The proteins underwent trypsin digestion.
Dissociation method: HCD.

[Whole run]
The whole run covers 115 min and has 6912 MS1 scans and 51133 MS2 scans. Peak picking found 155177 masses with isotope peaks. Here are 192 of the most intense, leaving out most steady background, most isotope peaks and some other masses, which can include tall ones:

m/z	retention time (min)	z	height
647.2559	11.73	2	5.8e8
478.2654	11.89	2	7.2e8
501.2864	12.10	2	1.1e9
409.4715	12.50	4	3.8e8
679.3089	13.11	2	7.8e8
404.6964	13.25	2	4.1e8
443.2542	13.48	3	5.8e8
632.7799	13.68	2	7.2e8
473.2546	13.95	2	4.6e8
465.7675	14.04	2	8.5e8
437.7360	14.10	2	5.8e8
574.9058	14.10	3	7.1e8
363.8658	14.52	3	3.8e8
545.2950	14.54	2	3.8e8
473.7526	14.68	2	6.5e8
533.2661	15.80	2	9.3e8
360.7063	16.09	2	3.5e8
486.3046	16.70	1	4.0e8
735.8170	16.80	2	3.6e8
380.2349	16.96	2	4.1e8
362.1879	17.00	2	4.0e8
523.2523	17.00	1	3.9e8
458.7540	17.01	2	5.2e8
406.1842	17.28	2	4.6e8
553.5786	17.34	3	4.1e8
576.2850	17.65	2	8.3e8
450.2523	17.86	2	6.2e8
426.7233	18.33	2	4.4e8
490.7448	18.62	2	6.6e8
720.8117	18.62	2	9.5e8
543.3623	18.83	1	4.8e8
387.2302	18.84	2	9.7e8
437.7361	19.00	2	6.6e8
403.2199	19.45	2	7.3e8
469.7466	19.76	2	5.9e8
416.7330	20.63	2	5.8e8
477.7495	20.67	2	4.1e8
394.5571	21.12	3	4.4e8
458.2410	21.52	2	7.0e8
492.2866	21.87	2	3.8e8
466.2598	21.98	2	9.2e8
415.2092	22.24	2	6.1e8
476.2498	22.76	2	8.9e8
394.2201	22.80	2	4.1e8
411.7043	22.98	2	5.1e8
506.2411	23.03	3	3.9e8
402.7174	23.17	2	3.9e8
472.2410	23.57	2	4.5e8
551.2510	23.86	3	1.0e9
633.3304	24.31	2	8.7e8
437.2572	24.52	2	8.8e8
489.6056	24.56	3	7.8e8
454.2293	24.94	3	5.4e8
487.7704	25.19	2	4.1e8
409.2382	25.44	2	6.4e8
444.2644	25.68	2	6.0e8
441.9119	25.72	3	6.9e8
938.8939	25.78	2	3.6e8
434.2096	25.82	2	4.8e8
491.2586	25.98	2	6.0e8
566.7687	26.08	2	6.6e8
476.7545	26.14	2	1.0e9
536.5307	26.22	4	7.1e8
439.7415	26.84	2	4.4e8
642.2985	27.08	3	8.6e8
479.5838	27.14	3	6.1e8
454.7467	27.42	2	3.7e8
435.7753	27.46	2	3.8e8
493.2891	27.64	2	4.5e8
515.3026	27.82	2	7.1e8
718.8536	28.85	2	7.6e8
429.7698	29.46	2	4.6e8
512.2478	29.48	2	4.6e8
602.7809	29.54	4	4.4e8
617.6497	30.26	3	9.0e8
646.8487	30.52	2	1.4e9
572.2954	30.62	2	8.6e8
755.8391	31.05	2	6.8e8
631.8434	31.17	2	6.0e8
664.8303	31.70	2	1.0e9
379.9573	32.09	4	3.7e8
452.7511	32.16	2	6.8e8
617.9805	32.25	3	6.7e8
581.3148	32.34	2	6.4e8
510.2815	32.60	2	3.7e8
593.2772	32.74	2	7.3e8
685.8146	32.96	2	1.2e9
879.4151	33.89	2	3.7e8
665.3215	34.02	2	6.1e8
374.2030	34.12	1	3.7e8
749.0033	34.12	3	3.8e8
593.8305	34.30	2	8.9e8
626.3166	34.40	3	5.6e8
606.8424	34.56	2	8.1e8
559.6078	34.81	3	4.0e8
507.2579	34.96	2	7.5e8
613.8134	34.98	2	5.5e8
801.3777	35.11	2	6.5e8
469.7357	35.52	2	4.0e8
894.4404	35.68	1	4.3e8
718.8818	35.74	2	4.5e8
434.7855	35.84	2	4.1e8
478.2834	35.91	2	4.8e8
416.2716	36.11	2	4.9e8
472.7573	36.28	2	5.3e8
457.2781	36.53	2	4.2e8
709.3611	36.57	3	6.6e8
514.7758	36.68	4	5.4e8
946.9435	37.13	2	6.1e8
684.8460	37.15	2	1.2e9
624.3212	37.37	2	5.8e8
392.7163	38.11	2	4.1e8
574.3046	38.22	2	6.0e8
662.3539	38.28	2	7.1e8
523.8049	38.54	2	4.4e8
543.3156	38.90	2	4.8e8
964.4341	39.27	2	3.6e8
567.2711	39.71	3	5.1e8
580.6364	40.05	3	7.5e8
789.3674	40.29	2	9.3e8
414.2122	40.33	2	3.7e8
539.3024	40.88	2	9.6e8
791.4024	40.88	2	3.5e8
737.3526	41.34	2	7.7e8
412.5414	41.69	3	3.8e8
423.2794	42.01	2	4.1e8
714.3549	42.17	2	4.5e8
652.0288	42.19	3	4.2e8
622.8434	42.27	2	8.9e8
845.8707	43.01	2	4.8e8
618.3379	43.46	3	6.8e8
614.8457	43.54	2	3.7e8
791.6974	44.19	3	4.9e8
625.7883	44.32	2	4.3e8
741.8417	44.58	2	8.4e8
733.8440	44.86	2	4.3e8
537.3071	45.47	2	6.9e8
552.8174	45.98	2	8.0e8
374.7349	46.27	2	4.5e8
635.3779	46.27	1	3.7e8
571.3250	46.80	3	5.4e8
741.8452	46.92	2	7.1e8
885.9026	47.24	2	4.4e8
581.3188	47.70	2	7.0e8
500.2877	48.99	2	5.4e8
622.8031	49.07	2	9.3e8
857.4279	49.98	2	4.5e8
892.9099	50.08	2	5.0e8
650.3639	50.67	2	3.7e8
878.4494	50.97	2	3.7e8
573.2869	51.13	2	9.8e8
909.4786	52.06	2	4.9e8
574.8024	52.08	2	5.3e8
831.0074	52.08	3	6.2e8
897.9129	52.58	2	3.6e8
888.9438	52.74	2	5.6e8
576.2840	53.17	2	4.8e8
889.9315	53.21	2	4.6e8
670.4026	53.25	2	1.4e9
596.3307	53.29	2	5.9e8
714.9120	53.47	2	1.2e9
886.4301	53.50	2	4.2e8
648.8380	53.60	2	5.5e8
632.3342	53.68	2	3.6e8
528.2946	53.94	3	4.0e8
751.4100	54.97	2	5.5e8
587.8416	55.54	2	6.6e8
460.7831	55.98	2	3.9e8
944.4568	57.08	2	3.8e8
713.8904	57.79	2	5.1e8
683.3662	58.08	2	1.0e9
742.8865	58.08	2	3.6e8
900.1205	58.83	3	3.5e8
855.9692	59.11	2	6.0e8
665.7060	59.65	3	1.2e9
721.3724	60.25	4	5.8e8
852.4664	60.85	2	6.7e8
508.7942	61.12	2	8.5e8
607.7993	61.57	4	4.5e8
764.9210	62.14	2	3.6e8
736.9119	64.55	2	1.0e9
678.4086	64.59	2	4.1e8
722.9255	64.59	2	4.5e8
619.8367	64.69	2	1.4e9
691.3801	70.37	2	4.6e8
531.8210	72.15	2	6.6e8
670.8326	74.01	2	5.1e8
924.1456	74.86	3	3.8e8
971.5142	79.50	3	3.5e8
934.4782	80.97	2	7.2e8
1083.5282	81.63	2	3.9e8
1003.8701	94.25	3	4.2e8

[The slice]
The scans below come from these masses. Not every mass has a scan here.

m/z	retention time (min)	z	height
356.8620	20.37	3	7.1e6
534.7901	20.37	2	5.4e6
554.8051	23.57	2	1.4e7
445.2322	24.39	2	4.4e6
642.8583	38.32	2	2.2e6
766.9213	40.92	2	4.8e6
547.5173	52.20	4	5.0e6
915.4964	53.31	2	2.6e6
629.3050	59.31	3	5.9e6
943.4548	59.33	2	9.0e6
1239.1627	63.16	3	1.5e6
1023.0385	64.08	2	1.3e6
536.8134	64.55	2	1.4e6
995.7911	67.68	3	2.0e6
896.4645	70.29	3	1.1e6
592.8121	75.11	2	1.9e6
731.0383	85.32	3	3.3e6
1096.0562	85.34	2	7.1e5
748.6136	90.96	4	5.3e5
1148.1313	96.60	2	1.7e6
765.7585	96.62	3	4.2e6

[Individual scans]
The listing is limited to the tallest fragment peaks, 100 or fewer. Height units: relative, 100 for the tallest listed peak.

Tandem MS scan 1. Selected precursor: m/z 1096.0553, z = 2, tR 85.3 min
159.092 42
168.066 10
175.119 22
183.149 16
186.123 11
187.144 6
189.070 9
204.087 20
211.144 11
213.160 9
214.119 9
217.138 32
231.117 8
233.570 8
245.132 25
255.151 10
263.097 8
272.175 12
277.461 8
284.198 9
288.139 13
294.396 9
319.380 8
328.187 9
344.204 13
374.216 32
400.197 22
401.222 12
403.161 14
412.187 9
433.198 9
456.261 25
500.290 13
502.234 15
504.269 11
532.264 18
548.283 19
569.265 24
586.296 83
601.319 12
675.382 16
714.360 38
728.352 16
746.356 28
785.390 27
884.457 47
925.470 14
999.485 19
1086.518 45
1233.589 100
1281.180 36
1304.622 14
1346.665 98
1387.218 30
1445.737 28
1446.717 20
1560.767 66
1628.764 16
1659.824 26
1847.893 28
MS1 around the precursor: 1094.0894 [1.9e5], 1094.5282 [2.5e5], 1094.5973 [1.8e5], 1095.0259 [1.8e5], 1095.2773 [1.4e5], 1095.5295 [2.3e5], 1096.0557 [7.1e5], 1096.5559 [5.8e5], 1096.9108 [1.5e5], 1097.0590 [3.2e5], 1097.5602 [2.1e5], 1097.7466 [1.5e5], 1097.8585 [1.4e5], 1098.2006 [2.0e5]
Fragment ions: 175.119 y1, 374.216 y3, 586.296 y5, 714.360 y6, 785.390 y7, 884.457 y8, 999.485 y9, 1086.518 y10, 1233.589 y11, 1346.665 y12, 1445.737 y13, 1560.767 y14, 1659.824 y15, 1847.893 y17, 245.132 b2, 344.204 b3, 401.222 b4, 532.264 b5, 746.356 b7, 569.265 y5-NH3, 728.352 b7-H2O, 217.138 a2, 504.269 a5, 189.070 internal GM, 213.160 internal LV, 231.117 internal MV, 288.139 internal VGM, 328.187 internal DVI
Candidate: MLVGMVDVIFSDVAQPDQAR
Match confidence: 0.99

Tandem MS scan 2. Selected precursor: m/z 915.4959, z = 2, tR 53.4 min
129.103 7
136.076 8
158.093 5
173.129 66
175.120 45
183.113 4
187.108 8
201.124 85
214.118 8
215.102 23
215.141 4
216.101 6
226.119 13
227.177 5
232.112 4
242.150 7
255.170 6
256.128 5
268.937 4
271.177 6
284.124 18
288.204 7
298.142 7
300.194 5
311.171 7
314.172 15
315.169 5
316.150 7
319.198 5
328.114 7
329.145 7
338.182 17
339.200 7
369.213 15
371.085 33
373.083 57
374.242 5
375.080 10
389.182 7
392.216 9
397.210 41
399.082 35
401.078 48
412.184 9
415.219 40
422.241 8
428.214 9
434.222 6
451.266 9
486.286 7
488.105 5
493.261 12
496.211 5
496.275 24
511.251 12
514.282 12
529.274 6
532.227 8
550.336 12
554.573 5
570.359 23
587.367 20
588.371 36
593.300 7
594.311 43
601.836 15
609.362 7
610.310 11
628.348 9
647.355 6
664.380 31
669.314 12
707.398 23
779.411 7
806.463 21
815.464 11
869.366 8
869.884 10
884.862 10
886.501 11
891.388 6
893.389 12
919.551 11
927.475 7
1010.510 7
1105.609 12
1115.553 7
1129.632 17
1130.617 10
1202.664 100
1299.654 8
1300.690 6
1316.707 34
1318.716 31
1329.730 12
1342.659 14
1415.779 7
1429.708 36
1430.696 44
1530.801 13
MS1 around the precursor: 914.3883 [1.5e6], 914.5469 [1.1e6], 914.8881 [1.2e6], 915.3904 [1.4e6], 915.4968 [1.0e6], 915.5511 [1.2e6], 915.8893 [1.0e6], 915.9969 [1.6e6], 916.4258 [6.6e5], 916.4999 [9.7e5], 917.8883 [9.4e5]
Fragment ions: 392.216 y4, 493.261 y5, 594.311 y6, 707.398 y7, 806.463 y8, 919.551 y9, 1105.609 y11, 1202.664 y12, 601.836 y12^2, 1316.707 y13, 1415.779 y14, 1530.801 y15, 201.124 b2, 300.194 b3, 415.219 b4, 514.282 b5, 129.103 y1-H2O, 451.266 y9-H2O^2, 183.113 b2-H2O, 397.210 b4-H2O, 496.275 b5-H2O, 173.129 a2, 284.124 internal PGE, 311.171 internal VNP, 314.172 internal VVD, 329.145 internal DVN, 428.214 internal VDVN, 609.362 internal PGEIVI
Candidate: TVVDVNPGEIVITTTGSK
Match confidence: 0.99

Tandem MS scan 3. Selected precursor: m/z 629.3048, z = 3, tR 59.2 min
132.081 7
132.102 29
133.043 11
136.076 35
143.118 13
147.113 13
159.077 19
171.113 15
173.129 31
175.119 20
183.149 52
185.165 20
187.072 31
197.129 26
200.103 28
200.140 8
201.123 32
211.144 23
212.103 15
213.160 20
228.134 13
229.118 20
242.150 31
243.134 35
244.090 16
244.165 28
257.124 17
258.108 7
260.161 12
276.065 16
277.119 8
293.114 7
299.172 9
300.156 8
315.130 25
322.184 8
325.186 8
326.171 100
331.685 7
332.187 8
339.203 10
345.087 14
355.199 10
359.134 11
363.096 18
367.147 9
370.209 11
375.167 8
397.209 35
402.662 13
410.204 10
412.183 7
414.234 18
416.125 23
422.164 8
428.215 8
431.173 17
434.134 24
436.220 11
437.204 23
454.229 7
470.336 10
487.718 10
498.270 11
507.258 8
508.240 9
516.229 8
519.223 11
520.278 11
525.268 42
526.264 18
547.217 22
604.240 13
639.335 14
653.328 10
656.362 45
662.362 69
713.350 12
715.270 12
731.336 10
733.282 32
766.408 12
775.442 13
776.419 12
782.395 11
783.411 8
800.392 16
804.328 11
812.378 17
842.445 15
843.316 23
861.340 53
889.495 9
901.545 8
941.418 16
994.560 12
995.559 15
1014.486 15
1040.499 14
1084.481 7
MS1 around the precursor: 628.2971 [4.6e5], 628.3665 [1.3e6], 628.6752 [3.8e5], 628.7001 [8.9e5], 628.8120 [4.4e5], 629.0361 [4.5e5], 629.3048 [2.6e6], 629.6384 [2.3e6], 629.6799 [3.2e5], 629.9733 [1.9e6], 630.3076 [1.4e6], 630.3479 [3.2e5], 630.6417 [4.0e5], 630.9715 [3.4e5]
Fragment ions: 132.102 y1, 260.161 y2, 656.362 y6, 276.065 b2, 363.096 b3, 434.134 b4, 547.217 b5, 604.240 b6, 733.282 b7, 804.328 b8, 861.340 b9, 242.150 y2-H2O, 243.134 y2-NH3, 428.215 y4-H2O, 639.335 y6-NH3, 766.408 y7-H2O, 345.087 b3-H2O, 416.125 b4-H2O, 715.270 b7-H2O, 1084.481 b12-H2O, 133.043 a1, 519.223 a5, 228.134 internal GLG, 257.124 internal GAQ, 258.108 internal GEA, 299.172 internal AGLG, 300.156 internal LGE, 315.130 internal DAQ, 326.171 internal PID, 339.203 internal QPI, 370.209 internal LGAQ, 397.209 internal PIDA, 454.229 internal QPID, 525.268 internal PIDAQ
Candidate: C(+57.02)DSALGEAGLGAQPIDAQI
Match confidence: 0.99

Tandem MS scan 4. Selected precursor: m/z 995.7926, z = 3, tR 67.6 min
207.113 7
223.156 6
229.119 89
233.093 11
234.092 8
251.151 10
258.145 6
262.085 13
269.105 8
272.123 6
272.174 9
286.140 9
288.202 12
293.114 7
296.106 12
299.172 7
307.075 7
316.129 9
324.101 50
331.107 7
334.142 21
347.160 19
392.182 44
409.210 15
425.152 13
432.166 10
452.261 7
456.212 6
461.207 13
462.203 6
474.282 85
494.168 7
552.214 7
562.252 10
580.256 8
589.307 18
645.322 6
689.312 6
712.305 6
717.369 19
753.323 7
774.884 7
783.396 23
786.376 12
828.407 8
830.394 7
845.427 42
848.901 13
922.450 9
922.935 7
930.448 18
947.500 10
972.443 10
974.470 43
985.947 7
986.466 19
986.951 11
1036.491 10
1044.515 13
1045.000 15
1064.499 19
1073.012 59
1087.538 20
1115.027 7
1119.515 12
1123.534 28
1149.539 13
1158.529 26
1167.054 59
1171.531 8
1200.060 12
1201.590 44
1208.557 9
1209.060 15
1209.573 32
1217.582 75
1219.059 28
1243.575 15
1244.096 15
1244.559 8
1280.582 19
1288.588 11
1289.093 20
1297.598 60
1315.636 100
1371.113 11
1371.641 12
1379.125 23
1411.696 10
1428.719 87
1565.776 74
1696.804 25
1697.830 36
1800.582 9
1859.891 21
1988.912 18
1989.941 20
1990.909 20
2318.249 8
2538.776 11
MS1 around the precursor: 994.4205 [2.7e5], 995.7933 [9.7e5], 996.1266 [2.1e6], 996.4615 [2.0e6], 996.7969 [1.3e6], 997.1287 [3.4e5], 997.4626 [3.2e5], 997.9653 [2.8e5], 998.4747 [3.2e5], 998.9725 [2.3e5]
Fragment ions: 288.202 y2, 474.282 y3, 589.307 y4, 717.369 y5, 845.427 y6, 974.470 y7, 1087.538 y8, 1201.590 y9, 1315.636 y10, 1428.719 y11, 1565.776 y12, 783.396 y12^2, 1696.804 y13, 848.901 y13^2, 1859.891 y14, 930.448 y14^2, 1988.912 y15, 1044.515 y16^2, 1073.012 y17^2, 1123.534 y18^2, 1167.054 y19^2, 1217.582 y20^2, 1297.598 y21^2, 1379.125 y22^2, 229.119 b2, 392.182 b3, 552.214 b4, 828.407 y6-NH3, 1411.696 y11-NH3, 774.884 y12-NH3^2, 985.947 y15-H2O^2, 986.466 y15-NH3^2, 1064.499 y17-NH3^2, 1115.027 y18-NH3^2, 1158.529 y19-NH3^2, 1208.557 y20-H2O^2, 1209.060 y20-NH3^2, 1288.588 y21-H2O^2, 1289.093 y21-NH3^2, 223.156 internal HL-CO, 234.092 internal C(+57.02)T-CO, 251.151 internal HL, 258.145 internal TGV, 262.085 internal C(+57.02)T, 269.105 internal MH, 286.140 internal GVE, 293.114 internal EY, 296.106 internal YC(+57.02)-CO, 324.101 internal YC(+57.02), 425.152 internal YC(+57.02)T
Candidate: DIYC(+57.02)TSTGVEYMHLNNLEQQDWIR
Match confidence: 0.99

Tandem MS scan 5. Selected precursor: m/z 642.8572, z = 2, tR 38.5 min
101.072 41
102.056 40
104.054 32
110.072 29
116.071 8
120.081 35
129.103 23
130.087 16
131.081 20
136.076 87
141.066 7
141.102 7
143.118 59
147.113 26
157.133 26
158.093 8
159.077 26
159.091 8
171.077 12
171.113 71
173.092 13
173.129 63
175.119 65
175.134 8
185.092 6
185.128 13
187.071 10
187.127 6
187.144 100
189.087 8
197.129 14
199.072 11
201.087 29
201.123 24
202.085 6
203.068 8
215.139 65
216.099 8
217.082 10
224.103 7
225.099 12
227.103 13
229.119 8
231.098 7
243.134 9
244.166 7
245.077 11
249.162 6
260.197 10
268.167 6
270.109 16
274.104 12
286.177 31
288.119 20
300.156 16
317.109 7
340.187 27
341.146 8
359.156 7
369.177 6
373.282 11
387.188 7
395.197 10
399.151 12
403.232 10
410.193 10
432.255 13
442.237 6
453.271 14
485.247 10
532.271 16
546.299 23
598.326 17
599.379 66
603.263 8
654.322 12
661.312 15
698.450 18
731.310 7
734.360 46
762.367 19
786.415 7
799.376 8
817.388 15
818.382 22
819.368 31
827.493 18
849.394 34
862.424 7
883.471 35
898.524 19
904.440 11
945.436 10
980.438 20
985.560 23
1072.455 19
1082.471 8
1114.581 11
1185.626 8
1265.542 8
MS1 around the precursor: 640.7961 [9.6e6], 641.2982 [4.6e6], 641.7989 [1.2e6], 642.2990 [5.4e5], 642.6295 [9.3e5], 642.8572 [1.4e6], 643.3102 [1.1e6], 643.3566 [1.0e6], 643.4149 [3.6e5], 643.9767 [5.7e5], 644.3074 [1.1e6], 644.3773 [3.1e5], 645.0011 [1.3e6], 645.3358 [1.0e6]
Fragment ions: 147.113 y1, 260.197 y2, 373.282 y3, 599.379 y5, 698.450 y6, 827.493 y7, 898.524 y8, 985.560 y9, 1185.626 y11, 171.113 b2, 300.156 b3, 387.188 b4, 129.103 y1-H2O, 130.087 y1-NH3, 369.177 b4-H2O, 143.118 a2, 102.056 imm E
Candidate: VAESAEVPEIIK
Match confidence: 0.99
Probable co-eluting peptide: TISHSQYQMSTEEIDR, 3+, precursor 642.30. Ions: 175.119 y1, 215.139 b2, 403.232 y3, 532.271 y4, 654.322 b6, 661.312 y5, 762.367 y6, 817.388 b7, 849.394 y7, 980.438 y8

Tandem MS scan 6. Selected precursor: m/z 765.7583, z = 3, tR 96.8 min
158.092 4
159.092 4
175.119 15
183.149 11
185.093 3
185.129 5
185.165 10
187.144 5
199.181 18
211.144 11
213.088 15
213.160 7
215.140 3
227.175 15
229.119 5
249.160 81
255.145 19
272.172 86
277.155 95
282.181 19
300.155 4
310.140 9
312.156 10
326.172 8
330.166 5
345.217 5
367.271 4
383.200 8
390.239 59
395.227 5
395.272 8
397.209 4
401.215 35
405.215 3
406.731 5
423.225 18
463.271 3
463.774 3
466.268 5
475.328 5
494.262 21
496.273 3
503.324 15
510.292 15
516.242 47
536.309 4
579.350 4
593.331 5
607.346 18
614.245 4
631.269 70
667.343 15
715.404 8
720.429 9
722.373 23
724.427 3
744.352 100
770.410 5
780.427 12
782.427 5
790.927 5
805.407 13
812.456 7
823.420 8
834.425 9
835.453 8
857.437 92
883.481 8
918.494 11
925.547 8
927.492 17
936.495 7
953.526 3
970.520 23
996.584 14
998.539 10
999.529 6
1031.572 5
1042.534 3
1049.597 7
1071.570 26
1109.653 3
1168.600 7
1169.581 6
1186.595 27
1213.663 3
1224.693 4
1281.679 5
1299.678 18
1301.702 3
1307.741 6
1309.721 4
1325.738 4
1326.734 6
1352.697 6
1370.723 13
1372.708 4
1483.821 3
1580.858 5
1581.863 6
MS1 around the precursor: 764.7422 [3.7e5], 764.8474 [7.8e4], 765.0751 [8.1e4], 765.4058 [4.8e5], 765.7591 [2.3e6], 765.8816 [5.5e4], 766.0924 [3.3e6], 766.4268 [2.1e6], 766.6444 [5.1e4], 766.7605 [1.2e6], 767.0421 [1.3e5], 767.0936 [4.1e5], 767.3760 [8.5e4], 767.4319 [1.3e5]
Fragment ions: 175.119 y1, 272.172 y2, 401.215 y3, 516.242 y4, 631.269 y5, 744.352 y6, 857.437 y7, 970.520 y8, 1071.570 y9, 1186.595 y10, 1299.678 y11, 1370.723 y12, 1580.858 y14, 790.927 y14^2, 277.155 b2, 390.239 b3, 503.324 b4, 715.404 b6, 812.456 b7, 925.547 b8, 996.584 b9, 1109.653 b10, 1224.693 b11, 1325.738 b12, 158.092 y1-NH3, 255.145 y2-NH3, 383.200 y3-H2O, 614.245 y5-NH3, 1281.679 y11-H2O, 1352.697 y12-H2O, 249.160 a2, 475.328 a4, 183.149 internal LP-CO, 185.093 internal PD-CO, 185.129 internal LA, 187.144 internal TL-CO, 199.181 internal II-CO, 211.144 internal LP, 213.088 internal PD, 215.140 internal TL, 227.175 internal II, 229.119 internal LD, 282.181 internal PLA, 300.155 internal ALD, 310.140 internal PDP, 312.156 internal LDT-H2O, 326.172 internal LPD, 330.166 internal LDT, 397.209 internal DPLA, 423.225 internal LPDP, 494.262 internal PDPLA, 510.292 internal PLALD, 607.346 internal PDPLAL, 1326.734 b12 iso1, 1581.863 y14 iso1
Candidate: YIILPDPLALDTLLIDDEPR
Match confidence: 0.99

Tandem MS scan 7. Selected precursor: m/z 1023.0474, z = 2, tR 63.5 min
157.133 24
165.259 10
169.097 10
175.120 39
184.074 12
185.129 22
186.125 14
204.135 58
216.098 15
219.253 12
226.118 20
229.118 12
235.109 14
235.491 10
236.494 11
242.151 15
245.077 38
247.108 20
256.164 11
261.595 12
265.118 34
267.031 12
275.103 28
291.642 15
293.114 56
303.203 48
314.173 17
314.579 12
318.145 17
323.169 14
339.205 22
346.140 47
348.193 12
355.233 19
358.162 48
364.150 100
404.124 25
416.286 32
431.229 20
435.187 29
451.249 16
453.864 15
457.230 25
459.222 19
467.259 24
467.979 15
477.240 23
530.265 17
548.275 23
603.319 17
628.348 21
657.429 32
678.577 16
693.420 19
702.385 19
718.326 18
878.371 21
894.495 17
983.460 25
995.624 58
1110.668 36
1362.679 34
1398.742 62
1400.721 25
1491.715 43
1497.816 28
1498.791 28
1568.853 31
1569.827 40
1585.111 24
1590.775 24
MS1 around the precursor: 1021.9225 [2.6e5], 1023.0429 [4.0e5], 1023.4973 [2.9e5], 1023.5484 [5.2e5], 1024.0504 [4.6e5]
Fragment ions: 204.135 y2, 303.203 y3, 416.286 y4, 657.429 y6, 995.624 y9, 1398.742 y12, 1497.816 y13, 1568.853 y14, 293.114 b2, 364.150 b3, 477.240 b4, 548.275 b5, 186.125 y2-H2O, 275.103 b2-H2O, 346.140 b3-H2O, 459.222 b4-H2O, 530.265 b5-H2O, 265.118 a2, 256.164 internal AIA, 339.205 internal PQI, 348.193 internal YAI, 355.233 internal IQI, 404.124 internal C(+57.02)EN, 467.259 internal PQIQ
Candidate: EYAIAVC(+57.02)ENPQIQILVGK
Match confidence: 0.99

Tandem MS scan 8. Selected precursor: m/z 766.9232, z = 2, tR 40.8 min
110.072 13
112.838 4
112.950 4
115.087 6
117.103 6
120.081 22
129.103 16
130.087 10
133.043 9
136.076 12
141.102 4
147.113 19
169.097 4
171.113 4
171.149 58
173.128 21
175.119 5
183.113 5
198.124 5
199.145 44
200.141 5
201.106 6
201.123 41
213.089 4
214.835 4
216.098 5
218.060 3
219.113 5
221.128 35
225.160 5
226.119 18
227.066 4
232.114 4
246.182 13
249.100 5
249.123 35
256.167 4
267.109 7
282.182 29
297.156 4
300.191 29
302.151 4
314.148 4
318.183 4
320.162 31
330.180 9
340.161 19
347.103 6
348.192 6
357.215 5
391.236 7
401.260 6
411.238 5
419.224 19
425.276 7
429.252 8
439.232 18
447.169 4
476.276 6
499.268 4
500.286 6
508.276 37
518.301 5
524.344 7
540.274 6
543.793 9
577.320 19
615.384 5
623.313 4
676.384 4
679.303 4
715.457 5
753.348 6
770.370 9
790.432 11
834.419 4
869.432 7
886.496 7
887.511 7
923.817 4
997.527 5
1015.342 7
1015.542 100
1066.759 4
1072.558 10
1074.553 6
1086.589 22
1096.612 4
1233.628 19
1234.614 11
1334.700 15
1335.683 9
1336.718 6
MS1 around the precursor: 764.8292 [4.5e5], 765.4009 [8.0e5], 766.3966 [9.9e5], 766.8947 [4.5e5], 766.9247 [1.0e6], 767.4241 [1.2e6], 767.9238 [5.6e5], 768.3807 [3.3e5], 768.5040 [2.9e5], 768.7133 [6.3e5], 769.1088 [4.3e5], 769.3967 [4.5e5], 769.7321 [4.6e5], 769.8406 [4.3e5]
Fragment ions: 147.113 y1, 246.182 y2, 476.276 y4, 577.320 y5, 676.384 y6, 790.432 y7, 1015.542 y9, 508.276 y9^2, 1086.589 y10, 543.793 y10^2, 1334.700 y12, 199.145 b2, 300.191 b3, 518.301 b5, 129.103 y1-H2O, 130.087 y1-NH3, 357.215 y3-H2O, 997.527 y9-H2O, 499.268 y9-H2O^2, 282.182 b3-H2O, 429.252 b4-H2O, 500.286 b5-H2O, 171.149 a2, 141.102 internal AP-CO, 169.097 internal AP, 173.128 internal VT-CO, 183.113 internal VT-H2O, 198.124 internal PQ-CO, 201.123 internal VT, 219.113 internal FA, 221.128 internal TF-CO, 226.119 internal PQ, 249.123 internal TF, 297.156 internal APQ, 302.151 internal TFA-H2O, 320.162 internal TFA, 330.180 internal VTF-H2O, 340.161 internal PQN, 348.192 internal VTF, 439.232 internal PQNV, 120.081 imm F
Candidate: VVTFAPQNVTTEVK
Match confidence: 0.99

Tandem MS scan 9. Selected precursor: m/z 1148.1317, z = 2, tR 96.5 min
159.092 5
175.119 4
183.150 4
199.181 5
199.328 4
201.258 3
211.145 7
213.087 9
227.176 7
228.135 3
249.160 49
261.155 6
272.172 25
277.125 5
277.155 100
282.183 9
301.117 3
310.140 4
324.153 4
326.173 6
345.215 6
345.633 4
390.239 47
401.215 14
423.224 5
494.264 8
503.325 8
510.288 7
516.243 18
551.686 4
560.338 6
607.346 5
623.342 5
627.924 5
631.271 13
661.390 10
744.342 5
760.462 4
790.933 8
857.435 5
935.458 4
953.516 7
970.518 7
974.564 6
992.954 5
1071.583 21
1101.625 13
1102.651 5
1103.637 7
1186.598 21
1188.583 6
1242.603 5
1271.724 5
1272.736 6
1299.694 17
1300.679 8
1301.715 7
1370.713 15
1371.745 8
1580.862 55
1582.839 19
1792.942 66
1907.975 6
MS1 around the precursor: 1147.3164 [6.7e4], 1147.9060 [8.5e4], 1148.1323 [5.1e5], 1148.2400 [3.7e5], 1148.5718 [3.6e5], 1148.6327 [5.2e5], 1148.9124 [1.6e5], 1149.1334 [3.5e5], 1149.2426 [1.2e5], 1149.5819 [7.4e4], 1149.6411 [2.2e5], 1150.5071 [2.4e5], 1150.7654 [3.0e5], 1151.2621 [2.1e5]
The same neutral mass as scan 6, at another charge and at about the same time. The peaks in common include that scan's y7, y8, y9, y10, y11, y12, y14 and y14^2.
Fragment ions: 175.119 y1, 272.172 y2, 401.215 y3, 516.243 y4, 631.271 y5, 857.435 y7, 970.518 y8, 1071.583 y9, 1186.598 y10, 1299.694 y11, 1370.713 y12, 1580.862 y14, 790.933 y14^2, 1792.942 y16, 953.516 y17^2, 277.155 b2, 390.239 b3, 503.325 b4, 249.160 a2, 183.150 internal LP-CO, 199.181 internal II-CO, 211.145 internal LP, 213.087 internal PD, 227.176 internal II, 282.183 internal PLA, 310.140 internal PDP, 326.173 internal LPD, 423.224 internal LPDP, 494.264 internal PDPLA, 607.346 internal PDPLAL
Candidate: YIILPDPLALDTLLIDDEPR
Match confidence: 0.99
Probable co-eluting peptide: DQGGINNPPESLVFDGENTWGIGANVVTSLVNK, 3+, precursor 1147.90. Ions: 261.155 y2, 301.117 b3, 560.338 y5, 661.390 y6, 760.462 y7, 1101.625 y11

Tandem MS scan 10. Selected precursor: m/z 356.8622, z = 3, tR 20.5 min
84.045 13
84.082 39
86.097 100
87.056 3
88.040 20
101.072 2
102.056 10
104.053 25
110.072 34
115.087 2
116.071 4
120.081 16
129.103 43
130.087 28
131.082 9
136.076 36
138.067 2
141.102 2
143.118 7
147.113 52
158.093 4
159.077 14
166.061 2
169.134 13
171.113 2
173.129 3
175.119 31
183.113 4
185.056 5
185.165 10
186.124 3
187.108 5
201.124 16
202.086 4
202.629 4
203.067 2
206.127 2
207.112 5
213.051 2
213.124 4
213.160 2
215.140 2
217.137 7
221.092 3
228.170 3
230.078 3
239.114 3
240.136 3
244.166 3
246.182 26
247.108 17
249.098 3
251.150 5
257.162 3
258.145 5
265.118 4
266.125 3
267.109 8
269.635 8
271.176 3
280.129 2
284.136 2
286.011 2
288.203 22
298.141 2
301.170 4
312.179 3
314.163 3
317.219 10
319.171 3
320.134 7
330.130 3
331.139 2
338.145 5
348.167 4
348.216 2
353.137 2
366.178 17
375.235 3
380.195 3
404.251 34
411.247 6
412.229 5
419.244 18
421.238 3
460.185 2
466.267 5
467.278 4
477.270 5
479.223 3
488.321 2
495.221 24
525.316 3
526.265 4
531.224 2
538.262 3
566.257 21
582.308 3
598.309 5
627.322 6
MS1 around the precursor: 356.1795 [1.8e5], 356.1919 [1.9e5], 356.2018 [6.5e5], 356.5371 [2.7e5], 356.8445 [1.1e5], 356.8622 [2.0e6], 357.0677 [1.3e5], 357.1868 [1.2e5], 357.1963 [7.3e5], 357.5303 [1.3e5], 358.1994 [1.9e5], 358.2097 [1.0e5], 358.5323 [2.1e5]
Fragment ions: 147.113 y1, 246.182 y2, 317.219 y3, 404.251 y4, 202.629 y4^2, 477.270 y9^2, 366.178 b3, 495.221 b4, 566.257 b5, 129.103 y1-H2O, 130.087 y1-NH3, 228.170 y2-H2O, 348.167 b3-H2O, 88.040 a1, 201.124 a2, 538.262 a5, 131.082 internal SA-CO, 143.118 internal AV-CO, 159.077 internal SA, 171.113 internal AV, 187.108 internal VS, 239.114 internal HE-CO, 240.136 internal AVS-H2O, 249.098 internal HE-H2O, 251.150 internal IH, 258.145 internal AVS, 267.109 internal HE, 320.134 internal HEA-H2O, 338.145 internal HEA, 380.195 internal IHE, 84.045 imm E-H2O, 84.082 imm K-NH3, 86.097 imm L/I, 102.056 imm E, 110.072 imm H
Candidate: DIHEAVSAVK
Match confidence: 0.99

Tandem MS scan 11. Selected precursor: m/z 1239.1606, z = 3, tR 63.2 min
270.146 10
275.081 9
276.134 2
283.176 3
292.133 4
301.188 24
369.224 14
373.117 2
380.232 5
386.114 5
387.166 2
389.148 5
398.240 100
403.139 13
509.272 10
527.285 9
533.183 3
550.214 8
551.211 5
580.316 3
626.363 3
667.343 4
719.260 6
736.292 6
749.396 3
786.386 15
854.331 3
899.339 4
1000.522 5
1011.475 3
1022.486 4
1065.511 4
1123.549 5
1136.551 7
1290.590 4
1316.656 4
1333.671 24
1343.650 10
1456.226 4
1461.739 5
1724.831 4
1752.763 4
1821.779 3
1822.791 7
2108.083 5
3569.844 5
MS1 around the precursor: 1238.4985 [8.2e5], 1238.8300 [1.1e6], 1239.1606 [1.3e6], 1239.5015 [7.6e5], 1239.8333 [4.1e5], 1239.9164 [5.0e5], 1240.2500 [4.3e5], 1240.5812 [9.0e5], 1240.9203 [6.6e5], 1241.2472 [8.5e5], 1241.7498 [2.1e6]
Fragment ions: 301.188 y3, 398.240 y4, 527.285 y5, 786.386 y7, 1000.522 y9, 1821.779 y16, 275.081 b2, 403.139 b3, 550.214 b4, 736.292 b5, 899.339 b6, 283.176 y3-H2O, 380.232 y4-H2O, 509.272 y5-H2O, 386.114 b3-NH3, 533.183 b4-NH3, 719.260 b5-NH3, 276.134 internal QF, 389.148 internal C(+57.02)VE, 1822.791 y16 iso1
Candidate: C(+57.02)NQFWYGGC(+57.02)GGNDN(+0.98)NFASQDMC(+57.02)ETIC(+57.02)VEPPGK with an M+2 precursor
Match confidence: 0.30
Competing matches: C(+57.02)NQFWYGGC(+57.02)GGN(+0.98)DNNFASQDMC(+57.02)ETIC(+57.02)VEPPGK with an M+2 precursor - 0.25; C(+57.02)NQFWYGGC(+57.02)GGNDNN(+0.98)FASQDMC(+57.02)ETIC(+57.02)VEPPGK with an M+2 precursor - 0.25; C(+57.02)NQFWYGGC(+57.02)GGNDNNFASQDMC(+57.02)ETIC(+57.02)VEPPGK with an M+3 precursor - 0.05
A deamidated peptide is hard to tell from a heavier isotope of the unmodified one.

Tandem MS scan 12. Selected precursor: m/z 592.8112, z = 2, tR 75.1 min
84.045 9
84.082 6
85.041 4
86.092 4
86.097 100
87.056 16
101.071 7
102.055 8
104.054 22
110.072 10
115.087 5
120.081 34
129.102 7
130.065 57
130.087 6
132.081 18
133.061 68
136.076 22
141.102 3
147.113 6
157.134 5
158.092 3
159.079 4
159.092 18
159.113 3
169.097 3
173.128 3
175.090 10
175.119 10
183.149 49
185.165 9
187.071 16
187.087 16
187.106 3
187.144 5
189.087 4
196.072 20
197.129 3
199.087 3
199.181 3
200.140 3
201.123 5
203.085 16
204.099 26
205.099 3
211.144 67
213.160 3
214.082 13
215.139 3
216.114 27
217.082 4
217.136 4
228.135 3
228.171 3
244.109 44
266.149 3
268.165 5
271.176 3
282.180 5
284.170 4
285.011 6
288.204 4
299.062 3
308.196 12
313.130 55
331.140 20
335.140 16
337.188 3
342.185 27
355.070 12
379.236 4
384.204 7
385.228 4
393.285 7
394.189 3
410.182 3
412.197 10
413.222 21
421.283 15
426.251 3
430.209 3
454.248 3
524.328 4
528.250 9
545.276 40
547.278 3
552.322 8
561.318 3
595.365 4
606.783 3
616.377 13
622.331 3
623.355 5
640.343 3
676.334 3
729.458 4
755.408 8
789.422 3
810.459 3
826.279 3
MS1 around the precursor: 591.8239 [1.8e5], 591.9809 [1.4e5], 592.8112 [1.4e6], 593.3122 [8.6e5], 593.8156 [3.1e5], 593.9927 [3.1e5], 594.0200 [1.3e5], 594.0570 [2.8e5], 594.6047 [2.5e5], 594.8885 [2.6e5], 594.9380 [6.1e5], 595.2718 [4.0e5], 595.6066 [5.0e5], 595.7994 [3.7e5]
Fragment ions: 133.061 y1, 204.099 y2, 335.140 y3, 545.276 y5, 755.408 y7, 244.109 b2, 331.140 b3, 430.209 b4, 640.343 b6, 187.071 y2-NH3, 528.250 y5-NH3, 313.130 b3-H2O, 412.197 b4-H2O, 622.331 b6-H2O, 216.114 a2, 175.090 internal MA-CO, 183.149 internal PL-CO, 197.129 internal VP, 203.085 internal MA, 211.144 internal PL, 308.196 internal PLP, 342.185 internal PIM, 413.222 internal PIMA, 421.283 internal PLPI, 552.322 internal PLPIM, 623.355 internal PLPIMA, 86.097 imm L/I, 87.056 imm N, 104.054 imm M, 159.092 imm W
Candidate: GWSVPLPIMAN
Match confidence: 0.99

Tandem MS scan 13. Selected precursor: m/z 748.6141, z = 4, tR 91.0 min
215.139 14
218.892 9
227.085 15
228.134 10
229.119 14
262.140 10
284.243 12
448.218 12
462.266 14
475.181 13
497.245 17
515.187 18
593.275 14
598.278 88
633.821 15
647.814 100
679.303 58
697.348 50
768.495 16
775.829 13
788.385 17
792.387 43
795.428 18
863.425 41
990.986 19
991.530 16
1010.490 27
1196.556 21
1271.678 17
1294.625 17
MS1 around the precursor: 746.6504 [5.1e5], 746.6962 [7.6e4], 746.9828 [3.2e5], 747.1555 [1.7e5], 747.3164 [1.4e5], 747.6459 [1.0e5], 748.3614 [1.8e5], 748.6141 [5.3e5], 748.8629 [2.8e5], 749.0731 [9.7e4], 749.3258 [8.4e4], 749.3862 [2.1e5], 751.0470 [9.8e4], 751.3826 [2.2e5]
Fragment ions: no assignments
Candidate: unidentified

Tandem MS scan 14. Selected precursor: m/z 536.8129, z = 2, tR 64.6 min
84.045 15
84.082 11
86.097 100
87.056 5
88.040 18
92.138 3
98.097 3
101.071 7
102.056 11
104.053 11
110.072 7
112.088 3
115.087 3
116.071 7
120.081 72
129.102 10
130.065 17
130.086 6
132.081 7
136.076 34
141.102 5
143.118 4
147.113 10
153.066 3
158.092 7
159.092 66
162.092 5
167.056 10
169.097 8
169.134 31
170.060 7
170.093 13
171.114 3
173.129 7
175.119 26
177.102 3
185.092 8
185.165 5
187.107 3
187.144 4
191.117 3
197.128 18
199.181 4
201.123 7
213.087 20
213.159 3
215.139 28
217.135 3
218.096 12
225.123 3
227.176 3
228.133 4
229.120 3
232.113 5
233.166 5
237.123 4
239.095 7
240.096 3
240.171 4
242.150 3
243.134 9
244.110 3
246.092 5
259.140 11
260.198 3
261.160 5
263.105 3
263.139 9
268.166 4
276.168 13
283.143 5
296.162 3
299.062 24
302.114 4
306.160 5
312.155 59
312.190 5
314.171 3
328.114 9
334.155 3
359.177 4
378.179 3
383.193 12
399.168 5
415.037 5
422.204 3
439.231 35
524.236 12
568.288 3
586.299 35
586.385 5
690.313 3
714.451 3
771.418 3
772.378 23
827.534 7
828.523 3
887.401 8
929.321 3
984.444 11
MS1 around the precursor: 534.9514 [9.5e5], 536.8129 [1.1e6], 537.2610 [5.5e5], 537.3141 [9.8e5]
Fragment ions: 147.113 y1, 260.198 y2, 586.385 y5, 714.451 y6, 827.534 y7, 246.092 b2, 359.177 b3, 586.299 b5, 129.102 y1-H2O, 130.086 y1-NH3, 568.288 b5-H2O, 87.056 a1, 218.096 a2, 84.045 imm Q-NH3, 84.082 imm K-NH3, 86.097 imm L/I, 101.071 imm Q, 104.053 imm M
Candidate: NMLQVNILK
Match confidence: 0.60

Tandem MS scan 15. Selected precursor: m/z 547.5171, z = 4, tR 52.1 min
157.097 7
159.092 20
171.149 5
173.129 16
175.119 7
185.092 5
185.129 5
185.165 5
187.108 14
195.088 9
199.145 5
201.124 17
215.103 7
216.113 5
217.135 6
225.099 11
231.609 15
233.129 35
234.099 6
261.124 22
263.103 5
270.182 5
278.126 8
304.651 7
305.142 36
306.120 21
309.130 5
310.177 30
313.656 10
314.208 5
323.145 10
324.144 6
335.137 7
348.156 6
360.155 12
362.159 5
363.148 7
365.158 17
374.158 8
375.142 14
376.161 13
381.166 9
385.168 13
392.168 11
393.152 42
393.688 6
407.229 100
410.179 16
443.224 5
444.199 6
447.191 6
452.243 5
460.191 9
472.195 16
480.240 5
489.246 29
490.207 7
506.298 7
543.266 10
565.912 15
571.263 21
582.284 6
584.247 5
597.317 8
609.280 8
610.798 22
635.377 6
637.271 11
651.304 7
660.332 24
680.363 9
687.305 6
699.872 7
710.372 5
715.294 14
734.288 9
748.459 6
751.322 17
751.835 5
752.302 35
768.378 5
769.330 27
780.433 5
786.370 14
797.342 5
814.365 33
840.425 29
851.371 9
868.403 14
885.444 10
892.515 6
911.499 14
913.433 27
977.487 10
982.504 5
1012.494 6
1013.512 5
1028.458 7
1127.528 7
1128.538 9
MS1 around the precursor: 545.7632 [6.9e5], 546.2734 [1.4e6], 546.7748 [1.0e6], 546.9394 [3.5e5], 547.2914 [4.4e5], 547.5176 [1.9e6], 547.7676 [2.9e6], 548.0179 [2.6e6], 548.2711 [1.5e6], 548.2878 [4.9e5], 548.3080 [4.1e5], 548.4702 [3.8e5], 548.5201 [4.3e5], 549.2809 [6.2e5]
Fragment ions: 310.177 y2, 407.229 y3, 506.298 y4, 840.425 y7, 977.487 y8, 489.246 y8^2, 582.284 y9^2, 610.798 y10^2, 660.332 y11^2, 323.145 b3, 410.179 b4, 769.330 b7, 385.168 b7^2, 868.403 b8, 306.120 b3-NH3, 392.168 b4-H2O, 393.152 b4-NH3, 490.207 b5-NH3, 637.271 b6-NH3, 751.322 b7-H2O, 752.302 b7-NH3, 376.161 b7-H2O^2, 851.371 b8-NH3, 157.097 internal VG, 171.149 internal VV-CO, 185.092 internal SP, 187.108 internal DV-CO, 195.088 internal GH, 199.145 internal VV, 215.103 internal DV, 225.099 internal HS, 233.129 internal PY-CO, 261.124 internal PY, 263.103 internal FD, 309.130 internal HGN, 324.144 internal WH, 335.137 internal GNY, 360.155 internal PFD, 381.166 internal GWH, 447.191 internal SPFD, 472.195 internal HGNY, 480.240 internal VGWH, 159.092 imm W
Candidate: QGHSPFDVVGWHGNYVPYK
Match confidence: 0.99

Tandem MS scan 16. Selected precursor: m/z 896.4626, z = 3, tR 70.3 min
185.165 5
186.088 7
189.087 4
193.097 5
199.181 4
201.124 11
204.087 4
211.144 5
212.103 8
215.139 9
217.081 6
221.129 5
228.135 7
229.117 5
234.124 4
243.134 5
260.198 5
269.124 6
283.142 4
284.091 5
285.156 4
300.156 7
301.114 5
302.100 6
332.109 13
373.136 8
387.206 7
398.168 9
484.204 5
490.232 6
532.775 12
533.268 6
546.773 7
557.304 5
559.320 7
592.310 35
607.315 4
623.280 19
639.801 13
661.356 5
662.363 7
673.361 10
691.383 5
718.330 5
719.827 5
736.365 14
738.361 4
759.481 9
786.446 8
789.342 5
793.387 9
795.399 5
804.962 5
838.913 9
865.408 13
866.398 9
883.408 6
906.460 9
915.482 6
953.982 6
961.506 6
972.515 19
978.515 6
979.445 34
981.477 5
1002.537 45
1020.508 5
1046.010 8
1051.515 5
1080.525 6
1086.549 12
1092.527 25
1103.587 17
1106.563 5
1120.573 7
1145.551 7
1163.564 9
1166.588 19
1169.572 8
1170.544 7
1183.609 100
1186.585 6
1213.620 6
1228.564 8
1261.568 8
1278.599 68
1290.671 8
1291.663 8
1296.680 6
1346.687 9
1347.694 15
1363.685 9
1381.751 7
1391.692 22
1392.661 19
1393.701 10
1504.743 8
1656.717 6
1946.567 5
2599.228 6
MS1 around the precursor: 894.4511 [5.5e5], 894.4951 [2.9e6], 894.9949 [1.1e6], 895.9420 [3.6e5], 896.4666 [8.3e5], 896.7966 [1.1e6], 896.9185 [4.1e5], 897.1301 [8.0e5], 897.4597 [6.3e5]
Fragment ions: 260.198 y2, 559.320 y5, 673.361 y6, 786.446 y7, 915.482 y8, 972.515 y9, 1086.549 y10, 1183.609 y11, 592.310 y11^2, 1296.680 y12, 302.100 b3, 373.136 b4, 623.280 b6, 736.365 b7, 865.408 b8, 979.445 b9, 490.232 b9^2, 1092.527 b10, 546.773 b10^2, 1163.564 b11, 1278.599 b12, 639.801 b12^2, 1391.692 b13, 1504.743 b14, 1166.588 y11-NH3, 284.091 b3-H2O, 1145.551 b11-H2O, 1261.568 b12-NH3, 1363.685 a13, 201.124 internal DI-CO, 211.144 internal IP, 212.103 internal PN, 215.139 internal IE-CO, 228.135 internal NI, 229.117 internal DI, 243.134 internal IE, 269.124 internal PNG, 285.156 internal LNG, 300.156 internal IAD, 301.114 internal NGE, 398.168 internal PNGE
Candidate: DGEAIHIENIADIIPNGELNGNQLK
Match confidence: 0.99

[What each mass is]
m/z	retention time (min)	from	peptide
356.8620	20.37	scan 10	DIHEAVSAVK
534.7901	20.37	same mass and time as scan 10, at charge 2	DIHEAVSAVK
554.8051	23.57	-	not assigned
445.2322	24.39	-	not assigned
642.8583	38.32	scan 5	VAESAEVPEIIK
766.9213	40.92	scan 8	VVTFAPQNVTTEVK
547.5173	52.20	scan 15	QGHSPFDVVGWHGNYVPYK
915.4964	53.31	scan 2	TVVDVNPGEIVITTTGSK
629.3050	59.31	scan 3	C(+57.02)DSALGEAGLGAQPIDAQI
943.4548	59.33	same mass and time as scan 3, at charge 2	C(+57.02)DSALGEAGLGAQPIDAQI
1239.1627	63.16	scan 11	C(+57.02)NQFWYGGC(+57.02)GGNDN(+0.98)NFASQDMC(+57.02)ETIC(+57.02)VEPPGK with an M+2 precursor (uncertain)
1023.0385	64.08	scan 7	EYAIAVC(+57.02)ENPQIQILVGK
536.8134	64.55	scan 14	NMLQVNILK (uncertain)
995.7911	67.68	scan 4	DIYC(+57.02)TSTGVEYMHLNNLEQQDWIR
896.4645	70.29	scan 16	DGEAIHIENIADIIPNGELNGNQLK
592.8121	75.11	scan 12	GWSVPLPIMAN
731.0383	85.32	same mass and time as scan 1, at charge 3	MLVGMVDVIFSDVAQPDQAR
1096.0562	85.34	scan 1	MLVGMVDVIFSDVAQPDQAR
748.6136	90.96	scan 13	not assigned
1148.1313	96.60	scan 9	YIILPDPLALDTLLIDDEPR
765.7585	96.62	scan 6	YIILPDPLALDTLLIDDEPR